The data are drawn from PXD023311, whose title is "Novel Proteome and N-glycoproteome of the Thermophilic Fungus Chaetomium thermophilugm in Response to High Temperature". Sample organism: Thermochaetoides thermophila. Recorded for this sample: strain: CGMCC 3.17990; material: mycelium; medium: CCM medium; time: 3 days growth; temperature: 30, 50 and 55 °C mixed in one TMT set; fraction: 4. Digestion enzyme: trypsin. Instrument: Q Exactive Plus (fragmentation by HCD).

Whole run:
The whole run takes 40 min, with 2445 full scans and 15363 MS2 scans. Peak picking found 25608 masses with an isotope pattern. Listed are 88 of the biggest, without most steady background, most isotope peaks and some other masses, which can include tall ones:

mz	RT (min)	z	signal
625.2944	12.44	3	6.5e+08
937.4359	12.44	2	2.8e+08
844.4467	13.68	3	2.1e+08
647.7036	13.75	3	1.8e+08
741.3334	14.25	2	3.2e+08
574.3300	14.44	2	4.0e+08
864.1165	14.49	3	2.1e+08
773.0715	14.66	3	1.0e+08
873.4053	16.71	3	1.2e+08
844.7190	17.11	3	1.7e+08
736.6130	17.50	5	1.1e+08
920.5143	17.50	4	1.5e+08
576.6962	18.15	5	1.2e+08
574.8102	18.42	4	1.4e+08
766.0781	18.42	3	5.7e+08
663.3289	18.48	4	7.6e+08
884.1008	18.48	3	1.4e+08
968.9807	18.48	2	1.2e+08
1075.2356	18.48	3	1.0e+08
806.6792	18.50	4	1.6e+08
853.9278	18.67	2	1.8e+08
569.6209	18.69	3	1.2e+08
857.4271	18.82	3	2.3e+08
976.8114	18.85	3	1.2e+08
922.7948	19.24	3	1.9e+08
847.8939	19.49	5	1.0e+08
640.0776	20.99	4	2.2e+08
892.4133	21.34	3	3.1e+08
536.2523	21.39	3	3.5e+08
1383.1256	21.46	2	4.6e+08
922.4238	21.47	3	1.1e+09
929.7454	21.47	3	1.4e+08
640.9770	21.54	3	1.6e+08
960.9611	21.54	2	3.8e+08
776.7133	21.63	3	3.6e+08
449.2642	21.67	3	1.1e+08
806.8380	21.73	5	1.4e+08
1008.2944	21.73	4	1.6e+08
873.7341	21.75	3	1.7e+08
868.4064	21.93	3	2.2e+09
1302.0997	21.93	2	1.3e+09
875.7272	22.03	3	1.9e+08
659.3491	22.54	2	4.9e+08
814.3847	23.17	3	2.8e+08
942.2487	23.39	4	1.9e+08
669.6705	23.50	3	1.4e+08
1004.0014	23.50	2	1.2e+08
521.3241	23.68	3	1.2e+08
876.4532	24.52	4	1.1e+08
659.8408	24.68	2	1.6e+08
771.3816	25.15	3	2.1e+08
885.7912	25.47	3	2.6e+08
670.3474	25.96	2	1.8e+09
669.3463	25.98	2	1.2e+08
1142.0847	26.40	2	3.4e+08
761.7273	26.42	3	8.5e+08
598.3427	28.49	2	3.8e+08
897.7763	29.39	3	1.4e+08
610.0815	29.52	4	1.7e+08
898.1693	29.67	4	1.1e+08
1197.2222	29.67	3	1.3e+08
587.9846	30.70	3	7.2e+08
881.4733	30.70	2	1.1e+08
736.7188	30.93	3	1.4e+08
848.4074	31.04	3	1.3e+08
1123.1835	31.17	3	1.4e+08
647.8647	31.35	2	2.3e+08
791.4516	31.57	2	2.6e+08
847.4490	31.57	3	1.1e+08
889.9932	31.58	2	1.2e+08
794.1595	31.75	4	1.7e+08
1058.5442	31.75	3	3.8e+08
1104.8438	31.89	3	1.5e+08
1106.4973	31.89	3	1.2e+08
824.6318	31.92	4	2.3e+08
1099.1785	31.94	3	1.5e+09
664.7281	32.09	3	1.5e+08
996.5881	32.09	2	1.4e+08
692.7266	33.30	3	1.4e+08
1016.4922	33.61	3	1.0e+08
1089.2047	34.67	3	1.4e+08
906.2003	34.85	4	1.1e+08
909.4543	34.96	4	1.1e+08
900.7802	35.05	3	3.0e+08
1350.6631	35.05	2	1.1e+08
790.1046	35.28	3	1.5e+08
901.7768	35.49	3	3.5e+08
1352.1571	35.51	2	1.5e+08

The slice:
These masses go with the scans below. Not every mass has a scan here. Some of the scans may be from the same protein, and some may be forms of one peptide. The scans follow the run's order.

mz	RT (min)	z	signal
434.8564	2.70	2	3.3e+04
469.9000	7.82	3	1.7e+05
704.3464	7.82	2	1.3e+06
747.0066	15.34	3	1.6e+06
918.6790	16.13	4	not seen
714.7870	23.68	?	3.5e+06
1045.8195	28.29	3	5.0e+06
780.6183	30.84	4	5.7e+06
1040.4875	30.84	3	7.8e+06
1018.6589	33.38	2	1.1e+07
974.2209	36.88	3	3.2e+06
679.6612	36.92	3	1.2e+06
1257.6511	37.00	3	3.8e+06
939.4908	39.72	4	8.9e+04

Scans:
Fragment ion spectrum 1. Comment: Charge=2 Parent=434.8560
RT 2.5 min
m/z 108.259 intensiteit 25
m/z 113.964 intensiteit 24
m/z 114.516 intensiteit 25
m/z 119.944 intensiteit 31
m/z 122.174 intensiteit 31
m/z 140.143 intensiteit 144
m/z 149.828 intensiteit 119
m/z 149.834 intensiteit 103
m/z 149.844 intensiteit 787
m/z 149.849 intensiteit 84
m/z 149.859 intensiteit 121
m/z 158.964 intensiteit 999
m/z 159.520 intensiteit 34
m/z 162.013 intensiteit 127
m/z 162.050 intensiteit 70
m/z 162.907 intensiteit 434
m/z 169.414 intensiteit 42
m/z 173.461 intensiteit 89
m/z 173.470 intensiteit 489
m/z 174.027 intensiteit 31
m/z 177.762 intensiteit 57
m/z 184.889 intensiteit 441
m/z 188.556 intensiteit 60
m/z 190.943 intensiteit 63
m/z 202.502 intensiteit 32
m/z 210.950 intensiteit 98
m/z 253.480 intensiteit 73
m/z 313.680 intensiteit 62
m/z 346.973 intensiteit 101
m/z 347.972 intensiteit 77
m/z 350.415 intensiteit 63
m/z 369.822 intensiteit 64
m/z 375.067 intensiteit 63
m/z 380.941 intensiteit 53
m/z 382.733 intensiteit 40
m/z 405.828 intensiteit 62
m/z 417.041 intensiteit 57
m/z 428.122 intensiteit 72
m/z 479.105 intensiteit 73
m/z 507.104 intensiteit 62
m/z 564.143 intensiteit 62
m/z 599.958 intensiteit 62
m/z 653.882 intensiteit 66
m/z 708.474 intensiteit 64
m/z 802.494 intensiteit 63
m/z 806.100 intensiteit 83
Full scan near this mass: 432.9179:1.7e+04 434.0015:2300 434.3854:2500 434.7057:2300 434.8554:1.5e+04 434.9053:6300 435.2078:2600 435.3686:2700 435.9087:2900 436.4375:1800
Call: none found

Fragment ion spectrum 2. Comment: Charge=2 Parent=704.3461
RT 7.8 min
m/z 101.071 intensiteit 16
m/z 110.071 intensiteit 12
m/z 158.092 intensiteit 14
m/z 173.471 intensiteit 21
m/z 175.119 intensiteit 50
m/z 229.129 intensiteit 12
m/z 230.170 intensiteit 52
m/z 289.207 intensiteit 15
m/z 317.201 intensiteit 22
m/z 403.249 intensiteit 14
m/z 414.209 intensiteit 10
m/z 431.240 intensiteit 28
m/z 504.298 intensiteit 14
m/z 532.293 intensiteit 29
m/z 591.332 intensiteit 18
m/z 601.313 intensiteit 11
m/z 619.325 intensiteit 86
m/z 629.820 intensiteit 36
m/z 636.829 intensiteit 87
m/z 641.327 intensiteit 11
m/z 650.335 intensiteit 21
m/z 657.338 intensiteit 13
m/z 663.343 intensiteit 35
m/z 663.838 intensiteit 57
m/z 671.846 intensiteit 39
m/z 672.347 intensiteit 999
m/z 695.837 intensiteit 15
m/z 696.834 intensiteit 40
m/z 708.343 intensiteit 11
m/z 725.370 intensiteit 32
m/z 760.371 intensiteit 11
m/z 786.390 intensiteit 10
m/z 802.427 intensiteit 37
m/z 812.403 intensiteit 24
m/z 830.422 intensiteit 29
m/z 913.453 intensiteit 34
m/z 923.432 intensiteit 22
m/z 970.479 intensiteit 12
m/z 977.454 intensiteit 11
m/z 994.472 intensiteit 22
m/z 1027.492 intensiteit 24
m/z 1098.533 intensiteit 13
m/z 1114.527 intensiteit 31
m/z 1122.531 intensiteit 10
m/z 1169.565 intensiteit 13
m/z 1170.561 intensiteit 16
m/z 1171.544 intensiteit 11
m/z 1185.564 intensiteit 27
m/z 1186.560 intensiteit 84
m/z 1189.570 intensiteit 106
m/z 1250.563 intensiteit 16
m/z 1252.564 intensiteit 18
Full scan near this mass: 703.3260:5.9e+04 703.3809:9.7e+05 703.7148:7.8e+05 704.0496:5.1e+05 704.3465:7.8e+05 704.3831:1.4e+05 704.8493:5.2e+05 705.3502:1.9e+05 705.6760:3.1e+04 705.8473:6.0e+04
Call: [+229.1629]-SNTSPNM[+15.9949]GQAR
How sure: high
From: Putative sporulation-related protein (CTHT_0047720, G0SAT6, Chaetomium thermophilum)
Fragment ions: 101.07 = imm. Q, 158.09 = y1-NH3, 175.12 = y1, 229.13 = y2-NH3, 230.17 = tag ion, 289.21 = a1, 317.20 = b1, 403.25 = a2, 414.21 = y4-NH3, 431.24 = b2, 504.30 = a3, 532.29 = b3, 591.33 = a4, 601.31 = b4-H2O, 619.33 = b4, 672.35 = precursor-CH4SO(2+), 695.84 = precursor-NH3(2+), 725.37 = y7-CH4SO, 802.43 = a6, 812.40 = b6-H2O, 830.42 = b6, 913.45 = y9-CH4SO, 970.48 = b8-CH4SO, 977.45 = b7, 1027.49 = y10-CH4SO, 1098.53 = b9-CH4SO

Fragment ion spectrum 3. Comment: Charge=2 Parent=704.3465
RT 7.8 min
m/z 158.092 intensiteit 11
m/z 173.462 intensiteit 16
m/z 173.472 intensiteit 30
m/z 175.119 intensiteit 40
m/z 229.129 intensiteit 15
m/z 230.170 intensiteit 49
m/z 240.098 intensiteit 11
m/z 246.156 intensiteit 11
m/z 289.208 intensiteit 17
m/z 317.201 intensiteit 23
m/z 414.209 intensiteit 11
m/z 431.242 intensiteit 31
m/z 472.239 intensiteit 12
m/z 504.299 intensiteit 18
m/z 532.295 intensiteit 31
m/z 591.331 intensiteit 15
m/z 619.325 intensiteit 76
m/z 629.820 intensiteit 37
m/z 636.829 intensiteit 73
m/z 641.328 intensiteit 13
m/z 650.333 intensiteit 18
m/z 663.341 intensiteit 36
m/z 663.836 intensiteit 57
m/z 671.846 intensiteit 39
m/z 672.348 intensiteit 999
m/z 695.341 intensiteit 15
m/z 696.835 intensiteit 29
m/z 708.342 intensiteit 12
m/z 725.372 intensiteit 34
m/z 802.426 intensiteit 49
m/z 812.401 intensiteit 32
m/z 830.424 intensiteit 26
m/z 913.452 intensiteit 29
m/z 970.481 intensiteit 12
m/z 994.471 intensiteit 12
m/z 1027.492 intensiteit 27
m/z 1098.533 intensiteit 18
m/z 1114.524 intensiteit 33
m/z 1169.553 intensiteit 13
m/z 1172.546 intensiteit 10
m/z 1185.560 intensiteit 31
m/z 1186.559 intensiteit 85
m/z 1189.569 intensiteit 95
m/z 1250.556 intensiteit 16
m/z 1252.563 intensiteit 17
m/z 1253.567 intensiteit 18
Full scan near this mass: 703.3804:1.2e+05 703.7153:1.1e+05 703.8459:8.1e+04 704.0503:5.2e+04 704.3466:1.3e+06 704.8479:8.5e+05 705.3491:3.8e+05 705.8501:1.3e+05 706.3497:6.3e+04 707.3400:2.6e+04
Same precursor as scan 2 and at about the same time. The peaks in common include that scan's b1, b2, b3, b4, b6 and y1.
Call: [+229.1629]-SNTSPNM[+15.9949]GQAR
How sure: high
From: Putative sporulation-related protein (CTHT_0047720, G0SAT6, Chaetomium thermophilum)
Fragment ions: 158.09 = y1-NH3, 175.12 = y1, 229.13 = y2-NH3, 230.17 = tag ion, 246.16 = y2, 289.21 = a1, 317.20 = b1, 414.21 = y4-NH3, 431.24 = b2, 504.30 = a3, 532.30 = b3, 591.33 = a4, 619.33 = b4, 672.35 = precursor-CH4SO(2+), 695.34 = precursor-H2O(2+), 725.37 = y7-CH4SO, 802.43 = a6, 812.40 = b6-H2O, 830.42 = b6, 913.45 = y9-CH4SO, 970.48 = b8-CH4SO, 1027.49 = y10-CH4SO, 1098.53 = b9-CH4SO

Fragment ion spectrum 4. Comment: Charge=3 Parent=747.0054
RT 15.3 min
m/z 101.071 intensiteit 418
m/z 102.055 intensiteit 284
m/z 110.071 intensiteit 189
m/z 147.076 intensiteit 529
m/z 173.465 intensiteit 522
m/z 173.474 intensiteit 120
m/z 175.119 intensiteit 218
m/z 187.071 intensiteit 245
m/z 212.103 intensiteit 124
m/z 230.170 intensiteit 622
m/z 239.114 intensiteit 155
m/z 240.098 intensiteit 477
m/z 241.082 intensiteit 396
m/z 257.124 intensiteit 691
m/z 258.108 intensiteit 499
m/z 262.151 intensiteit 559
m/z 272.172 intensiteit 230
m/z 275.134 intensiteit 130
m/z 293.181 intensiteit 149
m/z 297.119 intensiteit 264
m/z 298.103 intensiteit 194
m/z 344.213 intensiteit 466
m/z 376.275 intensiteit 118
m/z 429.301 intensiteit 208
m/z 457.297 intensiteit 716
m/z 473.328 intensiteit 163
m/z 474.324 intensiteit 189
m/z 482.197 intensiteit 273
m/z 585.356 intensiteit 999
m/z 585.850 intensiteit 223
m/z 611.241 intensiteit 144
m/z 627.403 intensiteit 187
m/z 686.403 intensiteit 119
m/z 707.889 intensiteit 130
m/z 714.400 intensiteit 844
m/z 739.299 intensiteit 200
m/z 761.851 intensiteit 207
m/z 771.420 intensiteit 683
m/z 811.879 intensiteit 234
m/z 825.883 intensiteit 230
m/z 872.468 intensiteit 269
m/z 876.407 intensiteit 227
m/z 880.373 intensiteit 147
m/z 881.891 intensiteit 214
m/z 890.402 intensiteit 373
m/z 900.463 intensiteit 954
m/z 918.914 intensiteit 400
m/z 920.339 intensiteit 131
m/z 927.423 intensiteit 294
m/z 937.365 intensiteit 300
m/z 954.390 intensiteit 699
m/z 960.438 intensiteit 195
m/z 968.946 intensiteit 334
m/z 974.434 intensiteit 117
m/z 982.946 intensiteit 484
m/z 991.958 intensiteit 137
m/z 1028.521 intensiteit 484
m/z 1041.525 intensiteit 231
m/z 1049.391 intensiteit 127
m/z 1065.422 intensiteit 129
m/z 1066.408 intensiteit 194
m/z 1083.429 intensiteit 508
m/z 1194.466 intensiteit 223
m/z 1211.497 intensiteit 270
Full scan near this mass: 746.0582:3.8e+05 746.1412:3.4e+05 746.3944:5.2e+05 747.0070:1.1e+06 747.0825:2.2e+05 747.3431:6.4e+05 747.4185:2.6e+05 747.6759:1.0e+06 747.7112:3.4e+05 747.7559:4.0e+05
Call: [+229.1629]-NIQEGEQQESQQEGQQQ with a sodium ion in place of a proton (+21.982 Da); the site is not settled
How sure: fairly high
From: Single-stranded DNA-binding protein (CTHT_0025560, G0S604, Chaetomium thermophilum)
Fragment ions: 101.07 = imm. Q, 102.06 = imm. E, 147.08 = y1, 187.07 = internal EG, 230.17 = tag ion, 257.12 = y2-H2O, 258.11 = y2-NH3, 275.13 = y2, 344.21 = b1, 429.30 = a2, 457.30 = b2, 585.36 = b3, 611.24 = y5, 686.40 = a4, 714.40 = b4, 739.30 = y6, 771.42 = b5, 872.47 = a6, 900.46 = b6, 937.37 = y8-NH3, 954.39 = y8, 1028.52 = b7, 1065.42 = y9-H2O, 1066.41 = y9-NH3, 1083.43 = y9, 1194.47 = y10-NH3, 1211.50 = y10

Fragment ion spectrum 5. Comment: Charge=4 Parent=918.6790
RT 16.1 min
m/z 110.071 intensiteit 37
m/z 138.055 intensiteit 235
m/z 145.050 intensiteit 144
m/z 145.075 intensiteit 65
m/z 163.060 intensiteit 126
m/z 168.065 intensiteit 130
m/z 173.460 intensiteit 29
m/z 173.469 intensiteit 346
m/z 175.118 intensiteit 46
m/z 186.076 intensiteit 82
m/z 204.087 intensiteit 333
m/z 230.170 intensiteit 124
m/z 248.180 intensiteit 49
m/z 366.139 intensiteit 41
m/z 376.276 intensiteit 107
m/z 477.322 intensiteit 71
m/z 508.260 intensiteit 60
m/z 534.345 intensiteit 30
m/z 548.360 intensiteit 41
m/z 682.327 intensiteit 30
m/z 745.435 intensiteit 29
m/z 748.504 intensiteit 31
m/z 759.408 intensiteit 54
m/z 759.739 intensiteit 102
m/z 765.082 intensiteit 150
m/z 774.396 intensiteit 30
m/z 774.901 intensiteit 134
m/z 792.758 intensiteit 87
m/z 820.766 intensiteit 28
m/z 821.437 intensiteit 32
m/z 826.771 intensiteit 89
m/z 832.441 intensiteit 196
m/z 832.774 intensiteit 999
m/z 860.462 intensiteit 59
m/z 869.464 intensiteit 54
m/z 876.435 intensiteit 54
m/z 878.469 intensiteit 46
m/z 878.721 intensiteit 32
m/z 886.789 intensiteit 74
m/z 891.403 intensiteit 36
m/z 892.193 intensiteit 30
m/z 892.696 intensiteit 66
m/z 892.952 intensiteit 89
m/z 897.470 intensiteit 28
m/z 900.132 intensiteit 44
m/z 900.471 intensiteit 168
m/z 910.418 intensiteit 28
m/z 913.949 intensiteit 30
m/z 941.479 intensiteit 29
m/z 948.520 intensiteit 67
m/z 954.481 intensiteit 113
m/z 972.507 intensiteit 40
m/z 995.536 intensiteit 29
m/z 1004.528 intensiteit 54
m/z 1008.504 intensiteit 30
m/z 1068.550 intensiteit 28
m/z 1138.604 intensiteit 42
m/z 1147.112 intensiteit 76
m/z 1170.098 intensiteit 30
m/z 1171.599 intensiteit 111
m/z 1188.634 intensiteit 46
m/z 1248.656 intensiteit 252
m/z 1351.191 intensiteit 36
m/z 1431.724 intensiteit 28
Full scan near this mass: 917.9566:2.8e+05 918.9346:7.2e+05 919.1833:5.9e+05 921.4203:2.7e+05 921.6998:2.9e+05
Call: [+229.1629]-YDSSASSTYK[+229.1629]PN[+1378.4757]GTK[+229.1629]
How sure: fairly high
From: Aspartic-type endopeptidase-like protein (CTHT_0016370, G0S288, Chaetomium thermophilum)
Fragment ions: 138.06 = ox HexNAc fragment, 168.07 = ox HexNAc-2H2O, 186.08 = ox HexNAc-H2O, 204.09 = ox HexNAc, 230.17 = tag ion, 366.14 = ox HexHexNAc, 376.28 = y1, 477.32 = y2, 508.26 = b2, 534.35 = y3, 682.33 = b4, 745.44 = y5, 765.08 = Y0(3+), 774.90 = b10(2+), 832.77 = Y1(3+), 900.47 = Y2(3+), 954.48 = Y3(3+), 1008.50 = Y4(3+), 1147.11 = Y0(2+), 1248.66 = Y1(2+)

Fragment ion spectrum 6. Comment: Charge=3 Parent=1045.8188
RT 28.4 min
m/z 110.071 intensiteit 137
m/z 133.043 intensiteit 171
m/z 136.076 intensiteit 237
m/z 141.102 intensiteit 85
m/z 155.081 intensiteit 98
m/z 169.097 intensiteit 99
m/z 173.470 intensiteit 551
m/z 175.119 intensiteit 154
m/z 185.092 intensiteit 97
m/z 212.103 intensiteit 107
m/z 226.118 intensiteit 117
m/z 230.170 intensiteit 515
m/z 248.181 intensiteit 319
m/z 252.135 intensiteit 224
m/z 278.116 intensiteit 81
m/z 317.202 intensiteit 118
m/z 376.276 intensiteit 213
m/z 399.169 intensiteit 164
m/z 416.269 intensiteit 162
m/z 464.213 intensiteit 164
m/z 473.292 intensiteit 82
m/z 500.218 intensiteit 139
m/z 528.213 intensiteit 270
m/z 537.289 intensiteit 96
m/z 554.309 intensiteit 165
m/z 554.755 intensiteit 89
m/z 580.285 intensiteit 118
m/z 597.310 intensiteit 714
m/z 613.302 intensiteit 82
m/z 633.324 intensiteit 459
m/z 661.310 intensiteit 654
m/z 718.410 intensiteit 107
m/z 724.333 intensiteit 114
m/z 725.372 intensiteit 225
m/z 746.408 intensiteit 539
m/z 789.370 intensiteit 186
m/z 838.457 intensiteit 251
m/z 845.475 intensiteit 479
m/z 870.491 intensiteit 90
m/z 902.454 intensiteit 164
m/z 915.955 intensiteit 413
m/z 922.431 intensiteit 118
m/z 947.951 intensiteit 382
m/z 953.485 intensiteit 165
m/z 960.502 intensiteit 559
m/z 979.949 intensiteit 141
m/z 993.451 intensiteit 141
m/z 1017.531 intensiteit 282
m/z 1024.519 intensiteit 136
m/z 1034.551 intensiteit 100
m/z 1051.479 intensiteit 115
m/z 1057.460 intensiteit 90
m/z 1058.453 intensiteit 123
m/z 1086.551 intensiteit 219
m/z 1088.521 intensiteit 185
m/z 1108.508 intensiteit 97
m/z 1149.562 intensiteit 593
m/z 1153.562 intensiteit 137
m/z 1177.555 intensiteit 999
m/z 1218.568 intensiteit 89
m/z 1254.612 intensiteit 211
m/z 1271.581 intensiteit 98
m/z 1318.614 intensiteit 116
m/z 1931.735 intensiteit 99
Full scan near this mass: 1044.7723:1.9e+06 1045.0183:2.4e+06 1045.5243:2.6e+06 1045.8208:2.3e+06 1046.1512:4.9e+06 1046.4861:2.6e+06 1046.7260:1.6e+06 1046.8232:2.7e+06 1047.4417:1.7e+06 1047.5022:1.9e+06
Call: [+229.1629]-SVGC[+57.0215]IVDGC[+57.0215]PPGM[+15.9949]ELTEADIQPQM[+15.9949]NR
How sure: high
From: Chorismate synthase (CTHT_0015480, G0S202, Chaetomium thermophilum)
Fragment ions: 133.04 = imm. C(cam), 175.12 = y1, 230.17 = tag ion, 252.14 = internal PPG, 317.20 = b1, 399.17 = internal PPGM[+15.9949], 416.27 = b2, 473.29 = b3, 528.21 = internal PPGM[+15.9949]E, 597.31 = y5-CH4SO, 633.32 = b4, 661.31 = y5, 718.41 = a5, 725.37 = y6-CH4SO, 746.41 = b5, 789.37 = y6, 838.46 = y7-CH4SO, 845.48 = b6, 902.45 = y7, 947.95 = y17-CH4SO(2+), 953.49 = y8-CH4SO, 960.50 = b7, 979.95 = y17(2+), 1017.53 = b8, 1024.52 = y9-CH4SO, 1088.52 = y9, 1149.56 = a9, 1153.56 = y10-CH4SO, 1177.56 = b9, 1254.61 = y11-CH4SO, 1318.61 = y11

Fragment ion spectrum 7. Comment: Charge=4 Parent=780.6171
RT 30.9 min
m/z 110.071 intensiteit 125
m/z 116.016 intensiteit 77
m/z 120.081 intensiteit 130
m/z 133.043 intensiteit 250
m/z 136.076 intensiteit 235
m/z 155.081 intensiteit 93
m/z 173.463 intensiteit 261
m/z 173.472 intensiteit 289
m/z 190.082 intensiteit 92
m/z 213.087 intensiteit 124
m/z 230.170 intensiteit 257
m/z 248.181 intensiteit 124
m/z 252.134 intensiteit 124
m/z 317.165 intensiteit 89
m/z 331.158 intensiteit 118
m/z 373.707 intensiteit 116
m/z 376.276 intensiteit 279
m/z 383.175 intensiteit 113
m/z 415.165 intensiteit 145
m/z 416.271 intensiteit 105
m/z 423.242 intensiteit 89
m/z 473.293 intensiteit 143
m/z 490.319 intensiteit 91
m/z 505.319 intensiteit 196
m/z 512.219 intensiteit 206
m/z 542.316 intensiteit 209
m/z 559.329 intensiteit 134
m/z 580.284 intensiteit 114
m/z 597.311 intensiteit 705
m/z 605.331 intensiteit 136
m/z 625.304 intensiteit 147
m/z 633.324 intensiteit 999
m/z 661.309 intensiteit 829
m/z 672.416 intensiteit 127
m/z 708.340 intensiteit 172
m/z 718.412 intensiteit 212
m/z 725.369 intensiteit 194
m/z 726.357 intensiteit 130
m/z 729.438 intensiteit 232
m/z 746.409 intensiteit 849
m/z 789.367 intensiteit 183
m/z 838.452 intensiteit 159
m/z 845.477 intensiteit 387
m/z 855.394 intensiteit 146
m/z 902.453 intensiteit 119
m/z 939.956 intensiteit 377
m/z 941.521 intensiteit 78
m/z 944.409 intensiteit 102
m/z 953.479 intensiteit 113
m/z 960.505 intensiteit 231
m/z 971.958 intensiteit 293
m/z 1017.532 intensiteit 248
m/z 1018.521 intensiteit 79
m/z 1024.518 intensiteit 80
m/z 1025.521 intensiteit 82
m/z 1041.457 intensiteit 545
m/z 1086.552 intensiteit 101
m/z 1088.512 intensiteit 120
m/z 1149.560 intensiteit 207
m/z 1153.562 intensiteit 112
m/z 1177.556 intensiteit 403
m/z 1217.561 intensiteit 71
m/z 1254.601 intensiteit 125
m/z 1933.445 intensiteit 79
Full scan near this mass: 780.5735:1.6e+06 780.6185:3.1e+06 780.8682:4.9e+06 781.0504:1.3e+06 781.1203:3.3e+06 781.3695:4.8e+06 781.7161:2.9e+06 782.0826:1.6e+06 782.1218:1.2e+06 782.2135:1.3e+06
Compared with scan 6, the neutral mass is about 16.00 Da lighter. The peaks in common include that scan's b6, b7, b8, b9, y5, y6, y7 and y9. Shifted by that mass, divided by the ion's charge: that scan's y17(2+) to 971.96.
Call: [+229.1629]-SVGC[+57.0215]IVDGC[+57.0215]PPGMELTEADIQPQM[+15.9949]NR
How sure: high
From: Chorismate synthase (CTHT_0015480, G0S202, Chaetomium thermophilum)
Fragment ions: 133.04 = imm. C(cam), 230.17 = tag ion, 252.13 = internal PPG, 331.16 = y5(2+), 383.18 = internal PPGM, 415.17 = internal PGME, 416.27 = b2, 473.29 = b3, 512.22 = internal PPGME, 597.31 = y5-CH4SO, 605.33 = a4, 625.30 = internal PPGMEL, 633.32 = b4, 661.31 = y5, 718.41 = a5, 725.37 = y6-CH4SO, 746.41 = b5, 789.37 = y6, 838.45 = y7-CH4SO, 845.48 = b6, 902.45 = y7, 939.96 = y17-CH4SO(2+), 953.48 = y8-CH4SO, 960.51 = b7, 971.96 = y17(2+), 1017.53 = b8, 1024.52 = y9-CH4SO, 1025.52 = y9-CH4SO isotope, 1088.51 = y9, 1149.56 = a9, 1153.56 = y10-CH4SO, 1177.56 = b9, 1217.56 = y10, 1254.60 = y11-CH4SO

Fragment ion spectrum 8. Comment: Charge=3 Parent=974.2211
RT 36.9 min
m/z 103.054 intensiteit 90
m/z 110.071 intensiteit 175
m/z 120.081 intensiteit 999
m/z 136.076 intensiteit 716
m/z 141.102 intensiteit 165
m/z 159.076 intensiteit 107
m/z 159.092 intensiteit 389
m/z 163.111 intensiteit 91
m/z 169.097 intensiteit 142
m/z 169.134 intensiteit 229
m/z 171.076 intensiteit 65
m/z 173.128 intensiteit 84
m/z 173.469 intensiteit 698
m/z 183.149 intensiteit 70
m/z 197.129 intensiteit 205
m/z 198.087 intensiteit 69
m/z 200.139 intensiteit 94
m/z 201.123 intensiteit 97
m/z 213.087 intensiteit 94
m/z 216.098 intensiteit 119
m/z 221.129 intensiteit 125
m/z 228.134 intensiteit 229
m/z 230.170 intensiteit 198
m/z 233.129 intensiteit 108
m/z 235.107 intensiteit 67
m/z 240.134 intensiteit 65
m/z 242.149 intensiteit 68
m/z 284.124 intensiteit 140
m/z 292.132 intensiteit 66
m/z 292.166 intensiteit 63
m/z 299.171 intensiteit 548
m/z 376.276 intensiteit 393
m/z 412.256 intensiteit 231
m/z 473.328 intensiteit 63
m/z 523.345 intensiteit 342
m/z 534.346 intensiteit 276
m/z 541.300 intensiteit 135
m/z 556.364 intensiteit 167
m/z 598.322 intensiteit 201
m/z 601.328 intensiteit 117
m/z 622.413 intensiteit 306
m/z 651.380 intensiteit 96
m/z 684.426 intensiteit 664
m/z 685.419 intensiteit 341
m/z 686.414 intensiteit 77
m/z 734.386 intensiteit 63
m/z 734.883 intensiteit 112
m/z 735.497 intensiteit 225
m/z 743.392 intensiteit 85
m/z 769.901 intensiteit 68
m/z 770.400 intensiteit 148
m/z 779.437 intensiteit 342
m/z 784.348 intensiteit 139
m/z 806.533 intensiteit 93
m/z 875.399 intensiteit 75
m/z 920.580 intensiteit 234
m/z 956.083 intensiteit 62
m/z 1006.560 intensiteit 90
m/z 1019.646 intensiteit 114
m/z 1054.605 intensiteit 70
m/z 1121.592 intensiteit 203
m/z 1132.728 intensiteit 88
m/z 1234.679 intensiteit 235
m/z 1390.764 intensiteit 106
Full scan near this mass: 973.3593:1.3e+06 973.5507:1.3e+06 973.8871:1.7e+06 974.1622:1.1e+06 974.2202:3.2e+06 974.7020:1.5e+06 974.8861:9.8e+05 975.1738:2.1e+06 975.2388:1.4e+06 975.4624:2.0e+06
Call: [+229.1629]-NVLQPSSVDSQTAMVLVNAIVFK[+229.1629] via the M+2 peak
How sure: high
From: Ovalbumin (SERPINB14, P01012, Gallus gallus), a common contaminant
Fragment ions: 120.08 = imm. F, 230.17 = tag ion, 299.17 = internal NAI, 376.28 = y1, 523.35 = y2, 556.36 = b3, 622.41 = y3, 684.43 = b4, 735.50 = y4, 806.53 = y5, 920.58 = y6, 1019.65 = y7, 1054.61 = b8, 1132.73 = y8

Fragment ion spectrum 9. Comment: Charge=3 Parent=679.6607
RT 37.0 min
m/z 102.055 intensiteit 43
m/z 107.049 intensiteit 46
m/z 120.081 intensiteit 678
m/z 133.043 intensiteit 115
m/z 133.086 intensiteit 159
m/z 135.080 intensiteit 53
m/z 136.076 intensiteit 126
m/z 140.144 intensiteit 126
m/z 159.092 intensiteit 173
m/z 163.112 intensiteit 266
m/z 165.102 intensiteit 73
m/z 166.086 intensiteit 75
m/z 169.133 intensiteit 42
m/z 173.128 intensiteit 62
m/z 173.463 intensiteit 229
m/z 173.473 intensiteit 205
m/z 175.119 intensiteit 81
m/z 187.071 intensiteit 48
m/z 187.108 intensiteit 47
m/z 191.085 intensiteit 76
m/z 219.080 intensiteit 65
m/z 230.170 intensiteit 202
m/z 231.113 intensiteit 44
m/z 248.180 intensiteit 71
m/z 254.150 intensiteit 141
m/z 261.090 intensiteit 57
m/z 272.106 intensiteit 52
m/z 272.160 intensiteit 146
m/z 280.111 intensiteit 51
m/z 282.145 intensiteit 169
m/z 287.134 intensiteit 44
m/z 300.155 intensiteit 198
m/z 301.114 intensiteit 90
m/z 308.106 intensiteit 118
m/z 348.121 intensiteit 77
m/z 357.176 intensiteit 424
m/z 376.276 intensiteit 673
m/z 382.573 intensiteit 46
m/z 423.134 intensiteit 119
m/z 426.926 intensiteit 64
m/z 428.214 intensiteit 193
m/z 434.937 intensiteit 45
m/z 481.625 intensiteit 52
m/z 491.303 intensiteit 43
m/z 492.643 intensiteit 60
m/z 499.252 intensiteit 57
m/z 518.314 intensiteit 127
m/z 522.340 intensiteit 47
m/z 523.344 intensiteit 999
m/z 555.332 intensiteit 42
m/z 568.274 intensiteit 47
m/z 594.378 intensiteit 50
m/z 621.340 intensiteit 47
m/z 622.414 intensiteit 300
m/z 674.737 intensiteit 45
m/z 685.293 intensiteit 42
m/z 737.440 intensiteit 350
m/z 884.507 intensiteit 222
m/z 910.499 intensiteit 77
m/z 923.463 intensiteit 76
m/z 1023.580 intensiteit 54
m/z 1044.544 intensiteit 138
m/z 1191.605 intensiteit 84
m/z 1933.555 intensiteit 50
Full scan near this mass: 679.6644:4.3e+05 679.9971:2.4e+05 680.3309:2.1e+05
Call: [+42.0106]-GSIGAASMEFC[+57.0215]FDVFK[+229.1629]
How sure: high
From: Ovalbumin (SERPINB14, P01012, Gallus gallus), a common contaminant
Fragment ions: 102.06 = imm. E, 120.08 = imm. F, 133.04 = imm. C(cam), 187.07 = b2, 191.09 = internal SM-CO, 219.08 = internal SM, 230.17 = tag ion, 261.09 = internal ME, 272.16 = a3, 280.11 = internal FC[+57.0215]-CO, 282.15 = b3-H2O, 287.13 = internal GAAS, 300.16 = b3, 308.11 = internal FC[+57.0215], 348.12 = internal SME, 357.18 = b4, 376.28 = y1, 423.13 = internal C[+57.0215]FD, 428.21 = b5, 499.25 = b6, 523.34 = y2, 568.27 = b7-H2O, 622.41 = y3, 737.44 = y4, 884.51 = y5, 1044.54 = y6, 1191.61 = y7

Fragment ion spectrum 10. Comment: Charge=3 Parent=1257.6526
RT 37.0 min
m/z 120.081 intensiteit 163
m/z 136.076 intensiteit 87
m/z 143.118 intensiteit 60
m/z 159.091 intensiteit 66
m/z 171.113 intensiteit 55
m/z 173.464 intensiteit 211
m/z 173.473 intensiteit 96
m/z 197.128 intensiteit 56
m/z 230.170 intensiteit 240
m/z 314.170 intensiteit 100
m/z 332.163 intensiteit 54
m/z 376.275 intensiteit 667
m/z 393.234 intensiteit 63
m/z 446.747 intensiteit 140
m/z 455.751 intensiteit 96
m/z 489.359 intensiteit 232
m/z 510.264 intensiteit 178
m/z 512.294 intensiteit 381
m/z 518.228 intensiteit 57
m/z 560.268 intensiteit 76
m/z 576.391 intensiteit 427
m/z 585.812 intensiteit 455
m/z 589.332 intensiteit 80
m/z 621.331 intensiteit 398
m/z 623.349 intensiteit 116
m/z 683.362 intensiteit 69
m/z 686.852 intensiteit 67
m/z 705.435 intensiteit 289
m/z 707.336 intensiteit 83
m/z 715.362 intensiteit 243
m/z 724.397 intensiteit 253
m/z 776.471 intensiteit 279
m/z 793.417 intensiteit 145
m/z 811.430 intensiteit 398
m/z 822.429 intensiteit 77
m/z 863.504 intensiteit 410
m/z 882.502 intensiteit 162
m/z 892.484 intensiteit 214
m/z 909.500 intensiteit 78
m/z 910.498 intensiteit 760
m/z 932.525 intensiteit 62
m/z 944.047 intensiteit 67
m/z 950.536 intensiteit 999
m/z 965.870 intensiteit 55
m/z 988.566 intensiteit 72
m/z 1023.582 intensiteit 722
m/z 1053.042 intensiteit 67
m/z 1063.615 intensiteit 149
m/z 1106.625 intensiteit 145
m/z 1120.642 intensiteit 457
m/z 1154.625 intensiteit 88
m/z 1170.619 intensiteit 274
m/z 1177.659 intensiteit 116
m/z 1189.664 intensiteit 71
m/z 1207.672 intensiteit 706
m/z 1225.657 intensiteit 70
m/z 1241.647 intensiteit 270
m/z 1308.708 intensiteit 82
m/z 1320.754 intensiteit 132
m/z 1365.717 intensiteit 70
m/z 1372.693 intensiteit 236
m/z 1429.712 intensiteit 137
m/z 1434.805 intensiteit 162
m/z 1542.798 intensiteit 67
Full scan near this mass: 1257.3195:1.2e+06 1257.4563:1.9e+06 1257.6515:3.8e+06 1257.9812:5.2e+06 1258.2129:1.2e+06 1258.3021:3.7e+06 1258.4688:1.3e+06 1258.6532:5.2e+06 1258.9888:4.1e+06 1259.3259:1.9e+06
Call: [+229.1629]-YN[+0.9840]LTSVLM[+15.9949]AMGITDVFSSSANLSGISSAESLK[+229.1629] via the M+2 peak
How sure: very low
Not ruled out: [+229.1629]-YNLTSVLM[+15.9949]AMGITDVFSSSANLSGISSAESLK[+229.1629] via the M+3 peak [very low]; [+229.1629]-YNLTSVLMAM[+15.9949]GITDVFSSSANLSGISSAESLK[+229.1629] via the M+3 peak [very low]; [+229.1629]-YNLTSVLM[+15.9949]AMGITDVFSSSAN[+0.9840]LSGISSAESLK[+229.1629] via the M+2 peak [very low]
From: Ovalbumin (SERPINB14, P01012, Gallus gallus), a common contaminant
Fragment ions (first sequence): 120.08 = imm. F, 136.08 = imm. Y, 143.12 = internal GI-CO, 171.11 = internal GI, 230.17 = tag ion, 332.16 = internal LM[+15.9949]A, 376.28 = y1, 393.23 = b1, 489.36 = y2, 576.39 = y3, 705.44 = y4, 776.47 = y5, 863.50 = y6, 932.53 = y7-H2O, 950.54 = y7, 1063.62 = y8, 1120.64 = y9, 1189.66 = y10-H2O, 1207.67 = y10, 1320.75 = y11, 1434.81 = y12

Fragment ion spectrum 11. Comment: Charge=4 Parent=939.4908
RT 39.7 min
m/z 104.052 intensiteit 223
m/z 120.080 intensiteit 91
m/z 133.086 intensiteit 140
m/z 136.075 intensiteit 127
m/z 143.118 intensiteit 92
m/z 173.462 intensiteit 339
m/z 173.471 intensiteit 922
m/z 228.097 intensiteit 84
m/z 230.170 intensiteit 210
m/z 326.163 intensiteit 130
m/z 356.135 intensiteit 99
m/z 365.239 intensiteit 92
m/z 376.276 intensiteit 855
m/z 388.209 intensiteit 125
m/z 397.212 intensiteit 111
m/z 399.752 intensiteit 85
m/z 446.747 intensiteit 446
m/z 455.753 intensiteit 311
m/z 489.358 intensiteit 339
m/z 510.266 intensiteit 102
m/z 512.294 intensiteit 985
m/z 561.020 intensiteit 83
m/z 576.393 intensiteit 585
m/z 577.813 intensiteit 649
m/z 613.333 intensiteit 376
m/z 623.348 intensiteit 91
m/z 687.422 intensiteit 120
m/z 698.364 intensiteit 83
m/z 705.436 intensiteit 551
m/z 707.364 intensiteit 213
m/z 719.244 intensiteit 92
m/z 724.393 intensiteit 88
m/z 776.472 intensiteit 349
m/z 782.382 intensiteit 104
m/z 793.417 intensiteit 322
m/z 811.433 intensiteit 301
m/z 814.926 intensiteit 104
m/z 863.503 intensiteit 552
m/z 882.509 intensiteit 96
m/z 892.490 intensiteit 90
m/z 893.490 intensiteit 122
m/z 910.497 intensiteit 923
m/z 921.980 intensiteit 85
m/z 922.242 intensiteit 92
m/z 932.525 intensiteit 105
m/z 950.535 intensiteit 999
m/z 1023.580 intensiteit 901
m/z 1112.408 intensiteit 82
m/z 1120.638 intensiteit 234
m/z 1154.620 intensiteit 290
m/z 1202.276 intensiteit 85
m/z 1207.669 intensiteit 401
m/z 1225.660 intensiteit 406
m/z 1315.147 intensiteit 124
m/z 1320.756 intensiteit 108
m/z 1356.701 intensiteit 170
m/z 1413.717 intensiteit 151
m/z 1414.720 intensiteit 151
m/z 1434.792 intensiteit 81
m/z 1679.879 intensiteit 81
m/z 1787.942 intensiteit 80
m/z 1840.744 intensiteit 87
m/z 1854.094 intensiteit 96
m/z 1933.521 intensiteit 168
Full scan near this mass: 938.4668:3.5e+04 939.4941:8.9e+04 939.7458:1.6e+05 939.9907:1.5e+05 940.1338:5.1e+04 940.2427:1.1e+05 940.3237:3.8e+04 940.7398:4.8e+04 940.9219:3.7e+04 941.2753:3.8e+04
Call: [+229.1629]-YN[+0.9840]LTSVLMAMGITDVFSSSANLSGISSAESLK[+229.1629] via the M+2 peak
How sure: low
Not ruled out: [+229.1629]-YNLTSVLMAMGITDVFSSSANLSGISSAESLK[+229.1629] via the M+3 peak [very low]; [+229.1629]-YNLTSVLMAMGITDVFSSSAN[+0.9840]LSGISSAESLK[+229.1629] via the M+2 peak [very low]
From: Ovalbumin (SERPINB14, P01012, Gallus gallus), a common contaminant
Fragment ions (first sequence): 104.05 = imm. M, 120.08 = imm. F, 136.08 = imm. Y, 230.17 = tag ion, 365.24 = a1, 376.28 = y1, 489.36 = y2, 576.39 = y3, 687.42 = y4-H2O, 705.44 = y4, 776.47 = y5, 863.50 = y6, 932.53 = y7-H2O, 950.54 = y7, 1120.64 = y9, 1207.67 = y10, 1320.76 = y11, 1414.72 = y26-NH3(2+), 1434.79 = y12, 1679.88 = y15

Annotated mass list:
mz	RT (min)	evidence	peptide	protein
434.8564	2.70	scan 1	not assigned	-
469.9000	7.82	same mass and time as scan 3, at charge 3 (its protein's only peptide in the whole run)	[+229.1629]-SNTSPNM[+15.9949]GQAR	Putative sporulation-related protein (G0SAT6) (rests on one peptide)
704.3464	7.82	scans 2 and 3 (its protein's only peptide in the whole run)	[+229.1629]-SNTSPNM[+15.9949]GQAR	Putative sporulation-related protein (G0SAT6) (rests on one peptide)
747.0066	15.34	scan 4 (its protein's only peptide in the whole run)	[+229.1629]-NIQEGEQQESQQEGQQQ with a sodium ion in place of a proton (+21.982 Da); the site is not settled	Single-stranded DNA-binding protein (G0S604) (rests on one peptide)
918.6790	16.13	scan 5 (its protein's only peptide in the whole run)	[+229.1629]-YDSSASSTYK[+229.1629]PN[+1378.4757]GTK[+229.1629]	Aspartic-type endopeptidase-like protein (G0S288) (rests on one peptide)
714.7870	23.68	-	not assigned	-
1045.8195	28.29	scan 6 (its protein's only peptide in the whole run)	[+229.1629]-SVGC[+57.0215]IVDGC[+57.0215]PPGM[+15.9949]ELTEADIQPQM[+15.9949]NR	Chorismate synthase (G0S202) (rests on one peptide)
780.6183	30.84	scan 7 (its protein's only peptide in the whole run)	[+229.1629]-SVGC[+57.0215]IVDGC[+57.0215]PPGMELTEADIQPQM[+15.9949]NR	Chorismate synthase (G0S202) (rests on one peptide)
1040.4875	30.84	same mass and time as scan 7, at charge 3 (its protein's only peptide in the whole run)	[+229.1629]-SVGC[+57.0215]IVDGC[+57.0215]PPGMELTEADIQPQM[+15.9949]NR	Chorismate synthase (G0S202) (rests on one peptide)
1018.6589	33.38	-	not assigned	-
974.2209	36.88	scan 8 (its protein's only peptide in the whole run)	[+229.1629]-NVLQPSSVDSQTAMVLVNAIVFK[+229.1629] via the M+2 peak	SERPINB14 of Gallus gallus, a contaminant (rests on one peptide)
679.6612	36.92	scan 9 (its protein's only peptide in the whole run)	[+42.0106]-GSIGAASMEFC[+57.0215]FDVFK[+229.1629]	SERPINB14 of Gallus gallus, a contaminant (rests on one peptide)
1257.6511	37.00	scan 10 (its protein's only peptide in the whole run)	[+229.1629]-YN[+0.9840]LTSVLM[+15.9949]AMGITDVFSSSANLSGISSAESLK[+229.1629] via the M+2 peak (modification uncertain)	SERPINB14 of Gallus gallus, a contaminant (rests on one peptide)
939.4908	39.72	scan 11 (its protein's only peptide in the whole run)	[+229.1629]-YN[+0.9840]LTSVLMAMGITDVFSSSANLSGISSAESLK[+229.1629] via the M+2 peak (uncertain)	SERPINB14 of Gallus gallus, a contaminant (rests on one peptide)

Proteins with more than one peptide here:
- Scans 8, 9, 10 and 11: 3 peptides of Ovalbumin (SERPINB14, P01012, Gallus gallus), a common contaminant. These scans cover residues 2-17, 160-182 and 292-323 of its 386 residues.